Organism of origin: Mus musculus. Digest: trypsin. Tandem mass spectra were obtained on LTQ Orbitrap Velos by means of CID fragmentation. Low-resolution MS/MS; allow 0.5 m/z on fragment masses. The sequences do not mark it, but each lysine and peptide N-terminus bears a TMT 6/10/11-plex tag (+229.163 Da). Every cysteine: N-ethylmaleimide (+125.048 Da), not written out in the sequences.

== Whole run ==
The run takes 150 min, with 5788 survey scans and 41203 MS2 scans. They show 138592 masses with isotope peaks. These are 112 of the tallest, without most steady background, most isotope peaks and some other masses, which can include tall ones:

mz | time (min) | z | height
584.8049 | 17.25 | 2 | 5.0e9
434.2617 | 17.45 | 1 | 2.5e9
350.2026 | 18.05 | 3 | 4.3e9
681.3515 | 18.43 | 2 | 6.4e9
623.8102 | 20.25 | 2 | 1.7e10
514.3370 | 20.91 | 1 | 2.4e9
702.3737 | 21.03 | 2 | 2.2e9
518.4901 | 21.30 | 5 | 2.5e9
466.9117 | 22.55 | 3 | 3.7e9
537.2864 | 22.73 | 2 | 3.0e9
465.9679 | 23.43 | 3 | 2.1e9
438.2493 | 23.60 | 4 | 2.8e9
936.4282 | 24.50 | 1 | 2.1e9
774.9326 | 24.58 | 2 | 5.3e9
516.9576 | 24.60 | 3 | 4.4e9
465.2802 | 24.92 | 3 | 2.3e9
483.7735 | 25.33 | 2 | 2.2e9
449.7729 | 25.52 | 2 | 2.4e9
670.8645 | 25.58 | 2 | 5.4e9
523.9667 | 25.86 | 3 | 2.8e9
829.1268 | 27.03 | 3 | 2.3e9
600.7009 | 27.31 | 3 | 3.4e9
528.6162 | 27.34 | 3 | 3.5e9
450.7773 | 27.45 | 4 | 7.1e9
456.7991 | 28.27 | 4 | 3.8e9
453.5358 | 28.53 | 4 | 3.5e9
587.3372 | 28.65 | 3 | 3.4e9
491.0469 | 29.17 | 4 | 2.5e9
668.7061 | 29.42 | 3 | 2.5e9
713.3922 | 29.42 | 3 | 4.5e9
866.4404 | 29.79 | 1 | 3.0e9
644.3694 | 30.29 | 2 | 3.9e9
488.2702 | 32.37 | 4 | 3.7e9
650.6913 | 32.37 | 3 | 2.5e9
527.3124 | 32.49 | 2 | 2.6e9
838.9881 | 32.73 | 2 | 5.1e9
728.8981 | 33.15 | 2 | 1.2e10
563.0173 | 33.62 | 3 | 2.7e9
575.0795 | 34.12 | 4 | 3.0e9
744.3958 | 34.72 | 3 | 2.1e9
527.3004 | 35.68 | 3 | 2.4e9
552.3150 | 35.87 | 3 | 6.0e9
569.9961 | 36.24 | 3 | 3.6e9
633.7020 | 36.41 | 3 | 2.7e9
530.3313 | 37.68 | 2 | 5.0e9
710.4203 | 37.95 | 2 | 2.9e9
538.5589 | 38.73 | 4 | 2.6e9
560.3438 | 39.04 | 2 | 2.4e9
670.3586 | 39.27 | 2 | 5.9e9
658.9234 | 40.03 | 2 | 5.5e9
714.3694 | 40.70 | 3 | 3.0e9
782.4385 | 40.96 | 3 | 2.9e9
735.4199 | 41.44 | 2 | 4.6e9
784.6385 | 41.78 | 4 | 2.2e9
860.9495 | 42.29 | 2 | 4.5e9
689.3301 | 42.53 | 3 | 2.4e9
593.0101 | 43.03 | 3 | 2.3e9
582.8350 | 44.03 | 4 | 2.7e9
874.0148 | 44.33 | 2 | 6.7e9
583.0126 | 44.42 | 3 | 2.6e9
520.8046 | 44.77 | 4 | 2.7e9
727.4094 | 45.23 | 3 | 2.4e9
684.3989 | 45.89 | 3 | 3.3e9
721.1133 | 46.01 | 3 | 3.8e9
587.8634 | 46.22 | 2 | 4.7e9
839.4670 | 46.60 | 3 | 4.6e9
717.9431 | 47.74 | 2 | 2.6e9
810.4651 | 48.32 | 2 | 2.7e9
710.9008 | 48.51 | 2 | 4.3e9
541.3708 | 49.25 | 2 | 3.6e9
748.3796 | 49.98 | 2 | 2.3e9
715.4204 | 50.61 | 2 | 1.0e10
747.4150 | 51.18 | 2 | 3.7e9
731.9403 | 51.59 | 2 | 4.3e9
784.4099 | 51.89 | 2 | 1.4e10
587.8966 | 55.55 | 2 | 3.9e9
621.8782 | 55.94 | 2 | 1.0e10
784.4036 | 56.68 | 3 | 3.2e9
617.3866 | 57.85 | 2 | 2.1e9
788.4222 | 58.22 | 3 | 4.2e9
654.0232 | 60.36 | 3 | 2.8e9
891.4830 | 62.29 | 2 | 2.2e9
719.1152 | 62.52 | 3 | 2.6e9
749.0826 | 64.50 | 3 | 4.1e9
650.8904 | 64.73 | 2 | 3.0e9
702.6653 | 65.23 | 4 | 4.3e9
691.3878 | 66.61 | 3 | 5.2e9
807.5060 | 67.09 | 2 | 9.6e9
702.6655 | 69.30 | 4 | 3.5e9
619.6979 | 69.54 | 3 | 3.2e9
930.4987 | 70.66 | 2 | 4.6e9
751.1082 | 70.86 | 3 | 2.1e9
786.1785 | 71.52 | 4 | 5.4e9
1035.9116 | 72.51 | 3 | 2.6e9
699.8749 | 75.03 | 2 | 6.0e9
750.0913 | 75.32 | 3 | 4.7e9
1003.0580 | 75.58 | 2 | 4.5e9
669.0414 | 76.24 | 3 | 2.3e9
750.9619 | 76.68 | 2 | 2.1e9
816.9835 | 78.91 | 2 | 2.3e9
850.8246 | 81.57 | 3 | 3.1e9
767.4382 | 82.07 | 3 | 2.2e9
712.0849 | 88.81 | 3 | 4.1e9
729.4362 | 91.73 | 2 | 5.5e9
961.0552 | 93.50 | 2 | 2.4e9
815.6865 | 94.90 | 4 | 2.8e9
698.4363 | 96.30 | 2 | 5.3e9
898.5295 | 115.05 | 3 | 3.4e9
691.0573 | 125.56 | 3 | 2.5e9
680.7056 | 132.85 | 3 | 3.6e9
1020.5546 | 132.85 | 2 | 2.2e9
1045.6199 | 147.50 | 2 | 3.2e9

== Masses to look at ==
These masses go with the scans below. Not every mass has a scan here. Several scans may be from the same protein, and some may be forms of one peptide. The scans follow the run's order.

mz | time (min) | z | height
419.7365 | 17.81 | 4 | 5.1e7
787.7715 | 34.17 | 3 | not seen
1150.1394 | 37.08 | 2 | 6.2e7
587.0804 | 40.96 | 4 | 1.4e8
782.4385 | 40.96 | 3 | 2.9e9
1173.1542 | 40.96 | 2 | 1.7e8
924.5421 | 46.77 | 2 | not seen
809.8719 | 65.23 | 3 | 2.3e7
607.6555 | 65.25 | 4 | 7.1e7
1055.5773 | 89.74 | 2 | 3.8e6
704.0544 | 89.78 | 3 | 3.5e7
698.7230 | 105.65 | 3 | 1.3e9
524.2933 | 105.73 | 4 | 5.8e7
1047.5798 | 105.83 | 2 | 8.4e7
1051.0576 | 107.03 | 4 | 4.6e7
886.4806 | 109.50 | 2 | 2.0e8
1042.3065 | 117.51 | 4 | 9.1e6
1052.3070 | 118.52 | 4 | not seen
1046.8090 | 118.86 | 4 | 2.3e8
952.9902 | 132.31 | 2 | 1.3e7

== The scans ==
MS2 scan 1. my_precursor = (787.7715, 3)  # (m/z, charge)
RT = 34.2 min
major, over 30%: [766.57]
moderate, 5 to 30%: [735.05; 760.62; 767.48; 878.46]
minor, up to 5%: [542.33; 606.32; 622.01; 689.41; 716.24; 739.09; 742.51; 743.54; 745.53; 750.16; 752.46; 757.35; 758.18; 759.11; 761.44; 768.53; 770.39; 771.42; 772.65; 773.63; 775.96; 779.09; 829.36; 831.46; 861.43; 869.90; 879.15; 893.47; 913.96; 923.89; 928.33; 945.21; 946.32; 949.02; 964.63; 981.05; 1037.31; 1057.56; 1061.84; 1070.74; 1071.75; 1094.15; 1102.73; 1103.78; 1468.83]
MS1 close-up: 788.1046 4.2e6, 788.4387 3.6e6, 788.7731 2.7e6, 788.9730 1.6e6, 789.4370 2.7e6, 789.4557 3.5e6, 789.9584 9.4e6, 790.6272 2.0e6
Matched peaks: {"878.46": "y13²⁺", "735.05": "y10²⁺", "622.01": "y8²⁺", "1094.15": "b16²⁺"}
Putative IDs:
1) GM[Oxidation]GDSTVPEQQKVELLR - 0.90
Protein: Carnitine O-acetyltransferase (Crat, P47934)

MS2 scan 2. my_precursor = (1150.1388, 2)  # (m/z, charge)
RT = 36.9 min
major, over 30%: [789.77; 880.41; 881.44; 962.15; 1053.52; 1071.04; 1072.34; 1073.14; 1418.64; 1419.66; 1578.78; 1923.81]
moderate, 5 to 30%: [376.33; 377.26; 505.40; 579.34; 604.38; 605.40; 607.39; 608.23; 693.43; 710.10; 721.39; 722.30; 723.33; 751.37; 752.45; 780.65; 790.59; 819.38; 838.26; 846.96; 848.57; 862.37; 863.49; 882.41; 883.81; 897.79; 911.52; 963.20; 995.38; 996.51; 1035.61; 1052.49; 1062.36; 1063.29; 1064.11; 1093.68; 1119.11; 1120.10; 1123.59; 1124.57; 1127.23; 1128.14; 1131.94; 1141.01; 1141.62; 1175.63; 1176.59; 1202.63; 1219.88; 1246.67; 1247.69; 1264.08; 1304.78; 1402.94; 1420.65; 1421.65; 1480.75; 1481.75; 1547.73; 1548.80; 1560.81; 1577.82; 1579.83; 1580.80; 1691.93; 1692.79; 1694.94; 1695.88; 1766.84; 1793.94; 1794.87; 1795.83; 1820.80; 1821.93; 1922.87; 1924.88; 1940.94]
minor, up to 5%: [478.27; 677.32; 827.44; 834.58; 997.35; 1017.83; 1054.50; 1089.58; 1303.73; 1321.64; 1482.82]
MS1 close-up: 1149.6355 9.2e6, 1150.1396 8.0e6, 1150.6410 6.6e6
Matched peaks: {"1419.66": "b9", "880.41": "y5", "962.15": "y13²⁺", "881.44": "y5 iso1", "1923.81": "b13", "789.77": "y10²⁺", "1123.59": "y8", "1577.82": "y10", "751.37": "y4", "1052.49": "y7", "846.96": "y11²⁺", "1692.79": "y11", "1794.87": "b12", "1247.69": "b7", "1124.57": "y8 iso1", "1420.65": "b9 iso1", "1141.01": "p-H2O²⁺", "722.30": "b4", "1695.88": "b11", "1922.87": "y13", "607.39": "b3", "376.33": "y1", "1176.59": "b6", "1548.80": "b10", "862.37": "y5-H2O", "848.57": "b11²⁺", "752.45": "y4 iso1", "505.40": "y2", "995.38": "y6", "1795.83": "b12 iso1", "1304.78": "b8", "1821.93": "y12", "1560.81": "y10-NH3", "604.38": "y3", "996.51": "y6 iso1", "608.23": "b3 iso1", "911.52": "y12²⁺", "1766.84": "a12", "723.33": "b4 iso1", "579.34": "a3", "1924.88": "b13 iso1", "819.38": "b5", "1480.75": "y9", "1481.75": "y9 iso1", "478.27": "b2"}
Putative IDs:
1) FTEN[Deamidated]PKAGDEFVEK - 0.75
2) FTENPKAGDEFVEK selected as M+1 - 0.15
Protein: Hydroxyacyl-coenzyme A dehydrogenase, mitochondrial (Hadh, Q61425)

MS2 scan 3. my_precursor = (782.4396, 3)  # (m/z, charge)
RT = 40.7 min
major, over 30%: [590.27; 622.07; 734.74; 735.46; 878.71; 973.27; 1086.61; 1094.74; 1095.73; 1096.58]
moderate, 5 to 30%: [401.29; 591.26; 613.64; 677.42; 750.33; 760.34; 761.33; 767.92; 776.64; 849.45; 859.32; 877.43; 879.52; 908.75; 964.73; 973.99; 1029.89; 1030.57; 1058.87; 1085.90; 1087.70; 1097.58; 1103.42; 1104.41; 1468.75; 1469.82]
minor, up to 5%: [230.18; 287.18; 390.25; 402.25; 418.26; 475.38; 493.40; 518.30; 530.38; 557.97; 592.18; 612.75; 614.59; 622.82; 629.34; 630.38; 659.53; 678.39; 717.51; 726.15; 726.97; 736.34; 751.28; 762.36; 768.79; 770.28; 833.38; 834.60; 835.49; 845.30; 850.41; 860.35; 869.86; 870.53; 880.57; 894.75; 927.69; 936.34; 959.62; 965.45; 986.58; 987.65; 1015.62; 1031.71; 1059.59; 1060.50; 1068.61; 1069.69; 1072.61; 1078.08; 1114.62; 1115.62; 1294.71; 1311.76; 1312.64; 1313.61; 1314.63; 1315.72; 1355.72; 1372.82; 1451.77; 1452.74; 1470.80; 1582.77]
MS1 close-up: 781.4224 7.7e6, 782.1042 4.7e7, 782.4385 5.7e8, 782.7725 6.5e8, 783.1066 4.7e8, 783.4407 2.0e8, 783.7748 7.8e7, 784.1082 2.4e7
Against scan 1, this peptide measures about 16.00 Da lighter. Recurring here: that scan's y8²⁺, y10²⁺ and y13²⁺. Moved by the same mass, divided by the ion's charge: that scan's b16²⁺ to 1085.90.
Matched peaks: {"878.71": "y13²⁺", "590.27": "b4", "734.74": "y10²⁺", "973.27": "b14²⁺", "622.07": "y8²⁺", "877.43": "b7", "1029.89": "b15²⁺ or y16²⁺", "859.32": "b7-H2O or b12²⁺", "591.26": "b4 iso1", "1085.90": "b16²⁺", "1468.75": "y10", "760.34": "b6-H2O", "964.73": "y15²⁺", "908.75": "b13²⁺", "401.29": "y3", "1103.42": "b9", "761.33": "b6-H2O iso1", "1104.41": "b9 iso1", "418.26": "b2", "986.58": "y6", "629.34": "y5", "1114.62": "y7", "530.38": "y4", "475.38": "b3", "390.25": "a2", "402.25": "y3 iso1", "287.18": "b1", "1115.62": "y7 iso1"}
Putative IDs:
1) GMGDSTVPEQQKVELLR - 0.99
Protein: Carnitine O-acetyltransferase (Crat, P47934)

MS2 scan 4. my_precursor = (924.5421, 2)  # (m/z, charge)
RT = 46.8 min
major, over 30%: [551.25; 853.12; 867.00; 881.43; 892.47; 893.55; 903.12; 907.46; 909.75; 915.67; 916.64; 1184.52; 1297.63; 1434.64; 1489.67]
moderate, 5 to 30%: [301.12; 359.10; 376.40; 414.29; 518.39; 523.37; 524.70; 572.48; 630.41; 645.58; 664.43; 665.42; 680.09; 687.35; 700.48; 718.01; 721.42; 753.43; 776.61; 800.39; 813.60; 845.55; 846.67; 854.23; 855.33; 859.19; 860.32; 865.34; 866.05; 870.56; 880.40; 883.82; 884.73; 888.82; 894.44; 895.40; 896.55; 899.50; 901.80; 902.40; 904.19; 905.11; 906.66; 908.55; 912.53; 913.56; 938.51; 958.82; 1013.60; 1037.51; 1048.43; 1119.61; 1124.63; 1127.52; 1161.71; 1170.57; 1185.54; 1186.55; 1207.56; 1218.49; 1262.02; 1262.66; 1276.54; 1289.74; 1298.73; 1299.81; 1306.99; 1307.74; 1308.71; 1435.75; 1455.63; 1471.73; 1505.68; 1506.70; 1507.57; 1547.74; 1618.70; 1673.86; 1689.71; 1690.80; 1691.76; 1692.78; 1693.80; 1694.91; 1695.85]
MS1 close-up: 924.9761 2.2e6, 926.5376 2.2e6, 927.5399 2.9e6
Matched peaks: {"1184.52": "y11", "1297.63": "y12", "915.67": "p-H2O²⁺", "1434.64": "y13", "551.25": "b3", "1489.67": "b12", "664.43": "b4", "414.29": "b2", "718.01": "y13²⁺", "1185.54": "y11 iso1", "1048.43": "b8", "1298.73": "y12 iso1", "359.10": "y3", "1471.73": "b12-H2O", "1547.74": "y14", "1161.71": "b9", "899.50": "y8", "301.12": "b1", "1127.52": "y10", "800.39": "y7", "1013.60": "y9", "1289.74": "b10", "1435.75": "y13 iso1", "687.35": "y6", "665.42": "b4 iso1", "721.42": "b5", "523.37": "a3", "1673.86": "b14"}
Putative IDs:
1) ALHLGNNVLQSLPSR - 0.99
Protein: Volume-regulated anion channel subunit LRRC8A (Lrrc8a, Q80WG5)

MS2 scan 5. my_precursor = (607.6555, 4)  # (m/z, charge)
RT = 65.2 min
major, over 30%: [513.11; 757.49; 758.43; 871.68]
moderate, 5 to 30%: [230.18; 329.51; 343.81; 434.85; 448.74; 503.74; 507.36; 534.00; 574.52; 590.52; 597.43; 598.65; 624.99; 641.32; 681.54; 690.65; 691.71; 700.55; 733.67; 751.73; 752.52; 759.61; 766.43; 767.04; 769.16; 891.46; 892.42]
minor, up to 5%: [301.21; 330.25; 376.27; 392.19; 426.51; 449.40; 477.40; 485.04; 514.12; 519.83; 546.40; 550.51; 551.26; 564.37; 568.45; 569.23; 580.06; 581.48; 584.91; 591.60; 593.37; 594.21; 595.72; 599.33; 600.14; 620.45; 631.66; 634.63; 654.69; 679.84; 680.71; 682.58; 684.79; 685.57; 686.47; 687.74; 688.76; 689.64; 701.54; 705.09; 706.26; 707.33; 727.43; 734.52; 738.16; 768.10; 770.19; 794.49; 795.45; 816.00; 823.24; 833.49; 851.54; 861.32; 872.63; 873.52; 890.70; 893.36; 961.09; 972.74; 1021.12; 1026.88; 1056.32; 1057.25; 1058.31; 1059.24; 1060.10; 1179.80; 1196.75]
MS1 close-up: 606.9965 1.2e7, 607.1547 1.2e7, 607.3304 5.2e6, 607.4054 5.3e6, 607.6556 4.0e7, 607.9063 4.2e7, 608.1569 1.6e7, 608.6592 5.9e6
Matched peaks: {"757.49": "y10-H2O²⁺", "871.68": "y12²⁺", "513.11": "b8³⁺", "891.46": "y6", "700.55": "y13³⁺", "343.81": "b2²⁺", "534.00": "b6²⁺", "590.52": "b7²⁺", "329.51": "b1", "766.43": "y10²⁺ or b3-NH3", "641.32": "b12³⁺", "681.54": "y8²⁺", "507.36": "y2", "769.16": "b8²⁺", "624.99": "y7²⁺", "892.42": "y6 iso1", "738.16": "y9²⁺", "376.27": "y1", "707.33": "y4", "620.45": "y3", "794.49": "y5", "823.24": "y11²⁺", "686.47": "b2", "301.21": "a1", "1026.88": "b13²⁺"}
Putative IDs:
1) VKPLGLLKPSSLMK - 0.99
Protein: Carnitine O-acetyltransferase (Crat, P47934)

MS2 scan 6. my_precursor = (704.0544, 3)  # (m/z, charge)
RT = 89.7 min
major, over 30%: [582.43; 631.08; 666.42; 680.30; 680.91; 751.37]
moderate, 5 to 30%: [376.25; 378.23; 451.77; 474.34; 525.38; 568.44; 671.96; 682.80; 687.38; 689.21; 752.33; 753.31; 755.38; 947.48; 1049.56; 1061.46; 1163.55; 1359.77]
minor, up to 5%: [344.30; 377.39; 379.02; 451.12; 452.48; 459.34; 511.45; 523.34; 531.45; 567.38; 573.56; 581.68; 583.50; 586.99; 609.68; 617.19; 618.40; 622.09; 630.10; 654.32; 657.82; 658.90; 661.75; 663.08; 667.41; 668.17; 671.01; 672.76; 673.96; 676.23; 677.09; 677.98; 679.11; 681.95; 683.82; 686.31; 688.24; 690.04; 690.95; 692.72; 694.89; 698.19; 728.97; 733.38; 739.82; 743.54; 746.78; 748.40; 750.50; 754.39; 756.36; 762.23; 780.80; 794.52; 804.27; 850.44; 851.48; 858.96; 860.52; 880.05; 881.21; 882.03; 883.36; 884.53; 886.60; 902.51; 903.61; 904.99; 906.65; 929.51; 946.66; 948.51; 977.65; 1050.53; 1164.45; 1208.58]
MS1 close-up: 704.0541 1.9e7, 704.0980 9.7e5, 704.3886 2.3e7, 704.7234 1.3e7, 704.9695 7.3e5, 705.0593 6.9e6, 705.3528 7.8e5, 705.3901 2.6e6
Matched peaks: {"680.30": "b10²⁺", "751.37": "y4", "582.43": "b8²⁺", "631.08": "b9²⁺", "947.48": "y6", "376.25": "y1", "752.33": "y4 iso1", "525.38": "b7²⁺", "1163.55": "b8", "451.77": "b6²⁺", "378.23": "b5²⁺", "474.34": "y6²⁺", "1061.46": "y7", "1359.77": "b10", "1049.56": "b7", "755.38": "b5", "948.51": "y6 iso1", "618.40": "b4", "531.45": "y7²⁺", "523.34": "y2", "850.44": "y5", "654.32": "y3", "902.51": "b6", "1164.45": "b8 iso1", "1208.58": "y8", "851.48": "y5 iso1", "756.36": "b5 iso1", "377.39": "y1 iso1", "1050.53": "b7 iso1", "903.61": "b6 iso1"}
Putative IDs:
1) FAGLHFFNPVPMM[Oxidation]K - 0.95
Protein: Hydroxyacyl-coenzyme A dehydrogenase, mitochondrial (Hadh, Q61425)

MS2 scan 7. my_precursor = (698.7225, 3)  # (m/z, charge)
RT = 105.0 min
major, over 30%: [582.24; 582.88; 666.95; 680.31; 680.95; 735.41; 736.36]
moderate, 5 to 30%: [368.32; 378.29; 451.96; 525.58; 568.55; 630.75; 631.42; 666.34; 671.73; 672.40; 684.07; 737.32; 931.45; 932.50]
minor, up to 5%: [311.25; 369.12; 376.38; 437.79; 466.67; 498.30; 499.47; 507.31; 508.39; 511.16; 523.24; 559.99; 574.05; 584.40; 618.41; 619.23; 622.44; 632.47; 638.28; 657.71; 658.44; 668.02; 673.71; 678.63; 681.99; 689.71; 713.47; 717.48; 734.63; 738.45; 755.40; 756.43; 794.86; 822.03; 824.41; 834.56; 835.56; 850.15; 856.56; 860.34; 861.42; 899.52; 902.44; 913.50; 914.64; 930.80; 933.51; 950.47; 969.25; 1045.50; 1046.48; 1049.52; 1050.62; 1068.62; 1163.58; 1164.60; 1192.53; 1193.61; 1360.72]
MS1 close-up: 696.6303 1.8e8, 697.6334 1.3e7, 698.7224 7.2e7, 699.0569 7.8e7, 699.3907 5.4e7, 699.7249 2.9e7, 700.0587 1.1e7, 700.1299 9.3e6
Relative to scan 6, this peptide measures about 16.00 Da lighter. Shared peaks include scan 6's b6, b6²⁺, b7, b7²⁺, b8, b8²⁺, b9²⁺ and b10²⁺. Moved by the same mass: scan 6's y2 to 507.31, y3 to 638.28, y4 to 735.41, y5 to 834.56, y6 to 931.45.
Matched peaks: {"735.41": "y4", "680.31": "b10²⁺", "736.36": "y4 iso1", "582.24": "b8²⁺", "931.45": "y6", "451.96": "b6²⁺", "525.58": "b7²⁺", "630.75": "b9²⁺", "932.50": "y6 iso1", "378.29": "b5²⁺", "368.32": "y4²⁺", "507.31": "y2", "1045.50": "y7", "1163.58": "b8", "755.40": "b5", "1049.52": "b7", "618.41": "b4", "1164.60": "b8 iso1", "1050.62": "b7 iso1", "902.44": "b6", "834.56": "y5", "717.48": "y4-H2O", "638.28": "y3", "508.39": "y2 iso1", "756.43": "b5 iso1"}
Putative IDs:
1) FAGLHFFNPVPMMK - 0.99
Protein: Hydroxyacyl-coenzyme A dehydrogenase, mitochondrial (Hadh, Q61425)

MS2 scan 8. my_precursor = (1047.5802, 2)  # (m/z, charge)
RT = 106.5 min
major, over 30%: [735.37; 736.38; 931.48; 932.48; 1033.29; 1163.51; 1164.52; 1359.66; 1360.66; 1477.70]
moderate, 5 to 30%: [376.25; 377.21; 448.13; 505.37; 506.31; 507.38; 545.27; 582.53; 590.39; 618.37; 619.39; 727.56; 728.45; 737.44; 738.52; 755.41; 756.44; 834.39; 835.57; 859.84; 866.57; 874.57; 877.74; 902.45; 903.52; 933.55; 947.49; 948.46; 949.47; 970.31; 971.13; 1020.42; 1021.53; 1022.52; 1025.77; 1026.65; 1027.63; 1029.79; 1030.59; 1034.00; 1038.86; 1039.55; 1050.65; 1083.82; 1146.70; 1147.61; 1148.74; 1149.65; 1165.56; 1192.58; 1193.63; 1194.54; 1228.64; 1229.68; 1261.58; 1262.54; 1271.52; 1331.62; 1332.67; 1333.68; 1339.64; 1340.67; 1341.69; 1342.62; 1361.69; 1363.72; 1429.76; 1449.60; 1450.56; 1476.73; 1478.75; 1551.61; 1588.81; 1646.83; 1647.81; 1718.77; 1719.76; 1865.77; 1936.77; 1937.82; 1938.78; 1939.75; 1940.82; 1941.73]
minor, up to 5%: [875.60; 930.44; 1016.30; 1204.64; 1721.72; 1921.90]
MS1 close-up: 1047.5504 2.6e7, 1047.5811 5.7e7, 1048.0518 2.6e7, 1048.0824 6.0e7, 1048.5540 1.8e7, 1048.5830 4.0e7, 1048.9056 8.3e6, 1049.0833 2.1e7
Same neutral mass as scan 7, in a different charge state, but 2 min later. Recurring here: scan 7's b4, b5, b6, b8, y2, y4, y5 and y6.
Matched peaks: {"735.37": "y4", "736.38": "y4 iso1", "931.48": "y6", "1163.51": "b8", "1359.66": "b10", "755.41": "b5", "618.37": "b4", "902.45": "b6", "1192.58": "y8", "1476.73": "y10", "1339.64": "y9", "1021.53": "a7", "505.37": "b3", "376.25": "y1", "1719.76": "b13 iso1", "590.39": "a4", "834.39": "y5", "619.39": "b4 iso1", "507.38": "y2", "448.13": "b2", "1718.77": "b13", "874.57": "a6", "1646.83": "y12", "377.21": "b1"}
Putative IDs:
1) FAGLHFFNPVPMMK - 0.99
Protein: Hydroxyacyl-coenzyme A dehydrogenase, mitochondrial (Hadh, Q61425)

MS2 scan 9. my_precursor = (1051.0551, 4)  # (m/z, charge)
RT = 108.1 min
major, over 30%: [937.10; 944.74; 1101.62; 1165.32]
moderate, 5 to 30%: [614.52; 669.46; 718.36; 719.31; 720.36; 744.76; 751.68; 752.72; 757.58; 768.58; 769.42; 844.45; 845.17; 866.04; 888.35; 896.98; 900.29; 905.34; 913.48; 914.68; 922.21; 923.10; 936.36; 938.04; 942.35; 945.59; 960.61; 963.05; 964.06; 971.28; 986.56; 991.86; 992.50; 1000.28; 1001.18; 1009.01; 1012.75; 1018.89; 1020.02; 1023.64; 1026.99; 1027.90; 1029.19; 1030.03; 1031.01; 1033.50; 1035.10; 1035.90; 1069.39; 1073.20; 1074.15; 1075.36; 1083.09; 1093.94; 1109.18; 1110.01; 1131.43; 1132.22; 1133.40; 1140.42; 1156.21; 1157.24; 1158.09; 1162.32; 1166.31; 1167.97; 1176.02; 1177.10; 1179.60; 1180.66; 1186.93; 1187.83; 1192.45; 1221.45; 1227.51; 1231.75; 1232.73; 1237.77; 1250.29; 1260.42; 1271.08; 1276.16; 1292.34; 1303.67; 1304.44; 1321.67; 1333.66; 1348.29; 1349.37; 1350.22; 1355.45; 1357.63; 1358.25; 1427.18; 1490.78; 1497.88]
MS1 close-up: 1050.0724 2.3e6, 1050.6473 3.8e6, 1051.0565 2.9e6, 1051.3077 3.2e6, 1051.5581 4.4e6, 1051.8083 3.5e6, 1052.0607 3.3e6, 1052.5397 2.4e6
Matched peaks: {"1165.32": "b17²⁺", "1101.62": "b16²⁺", "1074.15": "y15²⁺", "718.36": "b4", "923.10": "b13²⁺", "614.52": "b8²⁺", "1227.51": "b8", "719.31": "b4 iso1"}
Putative IDs:
1) FILDGWHEM[Oxidation]EPEN[Deamidated]PLFQPSPSMNNLVAQKK - 0.25
2) FILDGWHEMEP[Oxidation]EN[Deamidated]PLFQPSPSMNNLVAQKK - 0.20
3) FILDGWHEMEPEN[Deamidated]P[Oxidation]LFQPSPSMNNLVAQKK - 0.10
Protein: Hydroxyacyl-coenzyme A dehydrogenase, mitochondrial (Hadh, Q61425), if the peptide is right

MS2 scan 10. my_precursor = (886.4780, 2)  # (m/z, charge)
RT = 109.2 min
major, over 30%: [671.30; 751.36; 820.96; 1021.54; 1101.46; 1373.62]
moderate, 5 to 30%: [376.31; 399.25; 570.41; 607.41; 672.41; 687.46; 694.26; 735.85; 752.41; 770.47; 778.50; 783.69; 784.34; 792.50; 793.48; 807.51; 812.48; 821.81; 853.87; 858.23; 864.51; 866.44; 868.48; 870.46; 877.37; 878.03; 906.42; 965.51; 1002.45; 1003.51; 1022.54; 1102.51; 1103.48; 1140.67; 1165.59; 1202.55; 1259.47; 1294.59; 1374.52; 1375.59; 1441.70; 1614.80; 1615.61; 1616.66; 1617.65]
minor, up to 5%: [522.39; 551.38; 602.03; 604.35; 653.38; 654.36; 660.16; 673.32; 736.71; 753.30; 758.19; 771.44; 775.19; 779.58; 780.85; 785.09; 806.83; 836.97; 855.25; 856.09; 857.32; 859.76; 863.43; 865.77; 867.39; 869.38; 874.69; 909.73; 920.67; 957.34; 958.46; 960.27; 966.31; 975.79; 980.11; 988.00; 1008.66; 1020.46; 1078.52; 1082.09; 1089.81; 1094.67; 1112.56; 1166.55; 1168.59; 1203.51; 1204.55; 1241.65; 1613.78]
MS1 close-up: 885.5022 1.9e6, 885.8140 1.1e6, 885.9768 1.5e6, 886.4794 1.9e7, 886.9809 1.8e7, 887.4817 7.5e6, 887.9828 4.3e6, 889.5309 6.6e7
Matched peaks: {"751.36": "y3", "1021.54": "b7", "866.44": "y4", "877.37": "p-H2O²⁺", "807.51": "b5", "607.41": "b3", "1165.59": "y7", "906.42": "b6", "1022.54": "b7 iso1", "965.51": "y5", "1294.59": "y8", "752.41": "y3 iso1", "1441.70": "y9", "376.31": "y1", "1078.52": "y6", "604.35": "y2", "1166.55": "y7 iso1", "867.39": "y4 iso1", "1168.59": "b8"}
Putative IDs:
1) TFESLVDFCK - 0.99
Protein: Hydroxyacyl-coenzyme A dehydrogenase, mitochondrial (Hadh, Q61425)

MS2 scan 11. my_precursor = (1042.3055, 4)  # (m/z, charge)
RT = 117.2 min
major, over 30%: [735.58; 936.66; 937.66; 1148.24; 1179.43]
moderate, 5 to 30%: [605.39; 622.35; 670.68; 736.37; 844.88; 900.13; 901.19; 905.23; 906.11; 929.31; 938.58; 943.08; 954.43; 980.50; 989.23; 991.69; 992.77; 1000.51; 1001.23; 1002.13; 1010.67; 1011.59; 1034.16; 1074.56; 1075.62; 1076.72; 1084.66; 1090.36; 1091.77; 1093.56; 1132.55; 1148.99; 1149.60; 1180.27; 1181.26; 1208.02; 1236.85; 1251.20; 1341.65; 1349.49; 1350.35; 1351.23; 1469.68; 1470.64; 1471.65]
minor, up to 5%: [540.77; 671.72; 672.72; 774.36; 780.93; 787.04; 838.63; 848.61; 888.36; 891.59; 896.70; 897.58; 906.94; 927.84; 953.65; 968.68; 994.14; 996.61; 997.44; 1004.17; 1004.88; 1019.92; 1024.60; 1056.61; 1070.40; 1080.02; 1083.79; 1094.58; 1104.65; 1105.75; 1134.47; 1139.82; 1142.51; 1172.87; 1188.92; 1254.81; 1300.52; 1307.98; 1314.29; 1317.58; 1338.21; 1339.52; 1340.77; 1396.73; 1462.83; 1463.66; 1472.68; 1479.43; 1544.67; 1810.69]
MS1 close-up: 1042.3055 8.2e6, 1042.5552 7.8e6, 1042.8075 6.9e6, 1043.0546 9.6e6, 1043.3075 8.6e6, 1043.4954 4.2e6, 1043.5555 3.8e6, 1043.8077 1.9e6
Matched peaks: {"936.66": "y13²⁺", "735.58": "b10²⁺", "1148.24": "b17²⁺", "1179.43": "y17²⁺", "1074.56": "y15²⁺", "1349.49": "y20²⁺", "900.13": "y20³⁺", "1470.64": "y22-H2O²⁺ or y22-NH3²⁺", "605.39": "b8²⁺", "1010.67": "b15²⁺", "954.43": "b14²⁺", "844.88": "y11²⁺", "1469.68": "b10", "1479.43": "y22²⁺"}
Putative IDs:
1) FILD[Dehydrated]GWHEMEPENPLFQPSPSMNNLVAQKK - 0.35
Protein: Hydroxyacyl-coenzyme A dehydrogenase, mitochondrial (Hadh, Q61425), if the peptide is right

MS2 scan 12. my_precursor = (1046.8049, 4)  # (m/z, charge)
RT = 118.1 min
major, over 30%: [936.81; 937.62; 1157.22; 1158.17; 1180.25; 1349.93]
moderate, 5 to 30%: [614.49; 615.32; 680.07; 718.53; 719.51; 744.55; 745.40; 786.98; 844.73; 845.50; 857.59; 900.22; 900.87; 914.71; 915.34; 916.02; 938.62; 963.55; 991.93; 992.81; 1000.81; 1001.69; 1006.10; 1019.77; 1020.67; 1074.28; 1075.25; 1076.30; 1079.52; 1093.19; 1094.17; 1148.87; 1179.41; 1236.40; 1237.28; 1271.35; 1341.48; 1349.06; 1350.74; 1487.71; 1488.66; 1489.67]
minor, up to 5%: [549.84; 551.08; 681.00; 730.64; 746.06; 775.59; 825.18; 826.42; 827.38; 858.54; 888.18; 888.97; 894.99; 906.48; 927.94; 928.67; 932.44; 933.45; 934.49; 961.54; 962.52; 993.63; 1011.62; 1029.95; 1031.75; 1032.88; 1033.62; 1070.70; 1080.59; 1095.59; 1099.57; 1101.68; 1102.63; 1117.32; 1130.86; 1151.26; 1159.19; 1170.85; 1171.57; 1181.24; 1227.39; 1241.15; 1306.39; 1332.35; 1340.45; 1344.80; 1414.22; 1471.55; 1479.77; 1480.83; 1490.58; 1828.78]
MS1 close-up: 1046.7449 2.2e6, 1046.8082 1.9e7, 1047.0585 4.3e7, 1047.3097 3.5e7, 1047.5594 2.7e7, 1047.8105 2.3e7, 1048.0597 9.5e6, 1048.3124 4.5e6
Matched peaks: {"936.81": "y13²⁺", "1157.22": "b17²⁺", "1179.41": "y17²⁺", "744.55": "b10²⁺", "914.71": "b13²⁺ or y4-H2O", "1000.81": "y14²⁺", "1074.28": "y15²⁺", "1093.19": "b16²⁺", "900.22": "y20³⁺", "1487.71": "b10", "1019.77": "b15²⁺", "718.53": "b4", "614.49": "b8²⁺", "719.51": "b4 iso1", "1236.40": "y18²⁺", "1130.86": "y16²⁺", "961.54": "b6", "775.59": "b5", "1031.75": "y5", "962.52": "b6 iso1"}
Putative IDs:
1) FILDGWHEMEPENPLFQPSPSMNNLVAQKK - 0.99
Protein: Hydroxyacyl-coenzyme A dehydrogenase, mitochondrial (Hadh, Q61425)

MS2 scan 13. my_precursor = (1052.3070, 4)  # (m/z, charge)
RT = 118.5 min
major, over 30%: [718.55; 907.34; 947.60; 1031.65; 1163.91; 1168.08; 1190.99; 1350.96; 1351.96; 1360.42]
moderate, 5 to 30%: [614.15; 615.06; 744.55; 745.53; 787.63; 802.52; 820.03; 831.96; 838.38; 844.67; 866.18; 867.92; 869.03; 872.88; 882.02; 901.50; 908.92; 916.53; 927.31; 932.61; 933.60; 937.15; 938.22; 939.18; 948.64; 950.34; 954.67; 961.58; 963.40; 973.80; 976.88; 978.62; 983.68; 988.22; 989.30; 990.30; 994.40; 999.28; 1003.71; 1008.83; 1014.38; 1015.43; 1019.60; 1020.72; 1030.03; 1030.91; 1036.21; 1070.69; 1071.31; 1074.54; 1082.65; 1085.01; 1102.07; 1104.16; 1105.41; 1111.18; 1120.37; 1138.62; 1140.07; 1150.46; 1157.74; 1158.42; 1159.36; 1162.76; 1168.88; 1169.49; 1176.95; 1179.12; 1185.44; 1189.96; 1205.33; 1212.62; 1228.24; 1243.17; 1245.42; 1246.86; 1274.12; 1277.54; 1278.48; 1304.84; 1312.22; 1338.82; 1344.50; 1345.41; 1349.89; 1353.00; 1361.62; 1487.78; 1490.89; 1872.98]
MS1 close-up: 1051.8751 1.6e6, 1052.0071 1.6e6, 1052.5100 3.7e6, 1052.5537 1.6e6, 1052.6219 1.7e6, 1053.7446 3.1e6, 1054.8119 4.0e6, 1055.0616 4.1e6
Compared with scan 12, the neutral mass is about 22.01 Da heavier. Shared peaks include scan 12's b4, b6, b10, b10²⁺, y5 and y17²⁺. Shifted by that mass, divided by the ion's charge: that scan's b16²⁺ to 1104.16, b17²⁺ to 1168.08, y20³⁺ to 907.34.
Matched peaks: {"1163.91": "y26³⁺", "1360.42": "y20²⁺", "907.34": "y20³⁺", "718.55": "b4", "1031.65": "y5", "1168.08": "b17²⁺", "1179.12": "y17²⁺", "932.61": "y4", "1104.16": "b16²⁺", "744.55": "b10²⁺", "844.67": "y11²⁺ or y3-NH3", "1487.78": "b10", "961.58": "b6", "933.60": "y4 iso1"}
Putative IDs:
1) FILDGWHEMEPENPLFQPSPSMNNLVAQKK, carrying a sodium ion in place of a proton (+21.982 Da) at an undetermined site - 0.90
Protein: Hydroxyacyl-coenzyme A dehydrogenase, mitochondrial (Hadh, Q61425)

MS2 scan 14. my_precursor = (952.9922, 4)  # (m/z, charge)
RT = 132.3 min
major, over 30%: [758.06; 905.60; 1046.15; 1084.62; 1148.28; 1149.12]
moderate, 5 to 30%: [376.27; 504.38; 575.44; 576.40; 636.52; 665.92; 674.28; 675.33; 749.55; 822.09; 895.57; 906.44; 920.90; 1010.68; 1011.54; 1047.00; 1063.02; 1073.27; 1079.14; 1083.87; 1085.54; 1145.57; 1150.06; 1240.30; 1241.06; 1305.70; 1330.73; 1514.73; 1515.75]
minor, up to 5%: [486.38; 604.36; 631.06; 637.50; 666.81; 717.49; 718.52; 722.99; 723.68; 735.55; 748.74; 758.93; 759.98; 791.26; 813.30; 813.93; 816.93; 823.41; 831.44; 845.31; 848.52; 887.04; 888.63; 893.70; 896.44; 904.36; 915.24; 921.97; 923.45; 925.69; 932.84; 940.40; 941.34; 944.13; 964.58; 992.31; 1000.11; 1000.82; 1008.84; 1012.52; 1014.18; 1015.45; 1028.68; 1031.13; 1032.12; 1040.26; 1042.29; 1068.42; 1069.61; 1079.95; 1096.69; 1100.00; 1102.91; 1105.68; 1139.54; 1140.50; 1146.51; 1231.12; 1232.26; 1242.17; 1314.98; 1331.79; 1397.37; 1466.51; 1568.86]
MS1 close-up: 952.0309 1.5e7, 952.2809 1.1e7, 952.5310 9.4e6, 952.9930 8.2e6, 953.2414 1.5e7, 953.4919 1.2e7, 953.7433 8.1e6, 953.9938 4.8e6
Matched peaks: {"1148.28": "b17²⁺", "758.06": "y12²⁺", "905.60": "b13²⁺", "1240.30": "b19²⁺", "1010.68": "b15²⁺", "1083.87": "b16²⁺", "674.28": "y4", "822.09": "y13²⁺", "575.44": "y3 or a3", "665.92": "y10²⁺", "1515.75": "y12 iso1", "1514.73": "y12", "675.33": "y4 iso1", "504.38": "y2", "895.57": "y14²⁺", "1330.73": "y10", "376.27": "y1", "1015.45": "y7", "1331.79": "y10 iso1"}
Putative IDs:
1) FILDGWHEME[Dehydrated]PENPLFQPSPSMNNLVAQK - 0.30
2) FILDGWHE[Dehydrated]MEPENPLFQPSPSMNNLVAQK - 0.30
3) FILD[Dehydrated]GWHEMEPENPLFQPSPSMNNLVAQK - 0.20
4) FILDGWHEMEPE[Dehydrated]NPLFQPSPSMNNLVAQK - 0.10
Protein: Hydroxyacyl-coenzyme A dehydrogenase, mitochondrial (Hadh, Q61425)

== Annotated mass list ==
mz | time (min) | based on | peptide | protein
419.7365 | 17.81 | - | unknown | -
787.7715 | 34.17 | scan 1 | GM[Oxidation]GDSTVPEQQKVELLR | Crat
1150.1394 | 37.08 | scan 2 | FTEN[Deamidated]PKAGDEFVEK (uncertain) | Hadh
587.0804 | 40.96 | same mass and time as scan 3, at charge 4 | GMGDSTVPEQQKVELLR | Crat
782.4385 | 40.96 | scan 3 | GMGDSTVPEQQKVELLR | Crat
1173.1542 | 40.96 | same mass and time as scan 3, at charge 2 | GMGDSTVPEQQKVELLR | Crat
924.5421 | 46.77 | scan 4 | ALHLGNNVLQSLPSR | Lrrc8a
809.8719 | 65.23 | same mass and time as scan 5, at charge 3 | VKPLGLLKPSSLMK | Crat
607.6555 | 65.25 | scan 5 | VKPLGLLKPSSLMK | Crat
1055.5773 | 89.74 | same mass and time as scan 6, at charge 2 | FAGLHFFNPVPMM[Oxidation]K | Hadh
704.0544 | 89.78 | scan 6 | FAGLHFFNPVPMM[Oxidation]K | Hadh
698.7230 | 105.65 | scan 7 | FAGLHFFNPVPMMK | Hadh
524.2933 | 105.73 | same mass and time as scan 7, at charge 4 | FAGLHFFNPVPMMK | Hadh
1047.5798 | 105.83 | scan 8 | FAGLHFFNPVPMMK | Hadh
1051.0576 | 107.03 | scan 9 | FILDGWHEM[Oxidation]EPEN[Deamidated]PLFQPSPSMNNLVAQKK (only a guess) | Hadh, if the peptide is right
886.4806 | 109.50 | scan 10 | TFESLVDFCK | Hadh
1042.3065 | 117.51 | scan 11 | FILD[Dehydrated]GWHEMEPENPLFQPSPSMNNLVAQKK (only a guess) | Hadh, if the peptide is right
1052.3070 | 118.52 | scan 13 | FILDGWHEMEPENPLFQPSPSMNNLVAQKK, carrying a sodium ion in place of a proton (+21.982 Da) at an undetermined site | Hadh
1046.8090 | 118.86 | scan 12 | FILDGWHEMEPENPLFQPSPSMNNLVAQKK | Hadh
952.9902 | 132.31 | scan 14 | FILDGWHEME[Dehydrated]PENPLFQPSPSMNNLVAQK (site uncertain) | Hadh

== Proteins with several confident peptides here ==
- Scans 1, 3 and 5: 2 peptides of Carnitine O-acetyltransferase (Crat, P47934). These scans cover residues 10-23 and 481-497 of its 626 residues.
- Scans 2, 6, 7, 8, 10, 12, 13 and 14: 5 peptides of Hydroxyacyl-coenzyme A dehydrogenase, mitochondrial (Hadh, Q61425). These scans cover residues 82-95, 166-179, 193-202 and 272-301 of its 314 residues. Scans 9 and 11 may belong here too.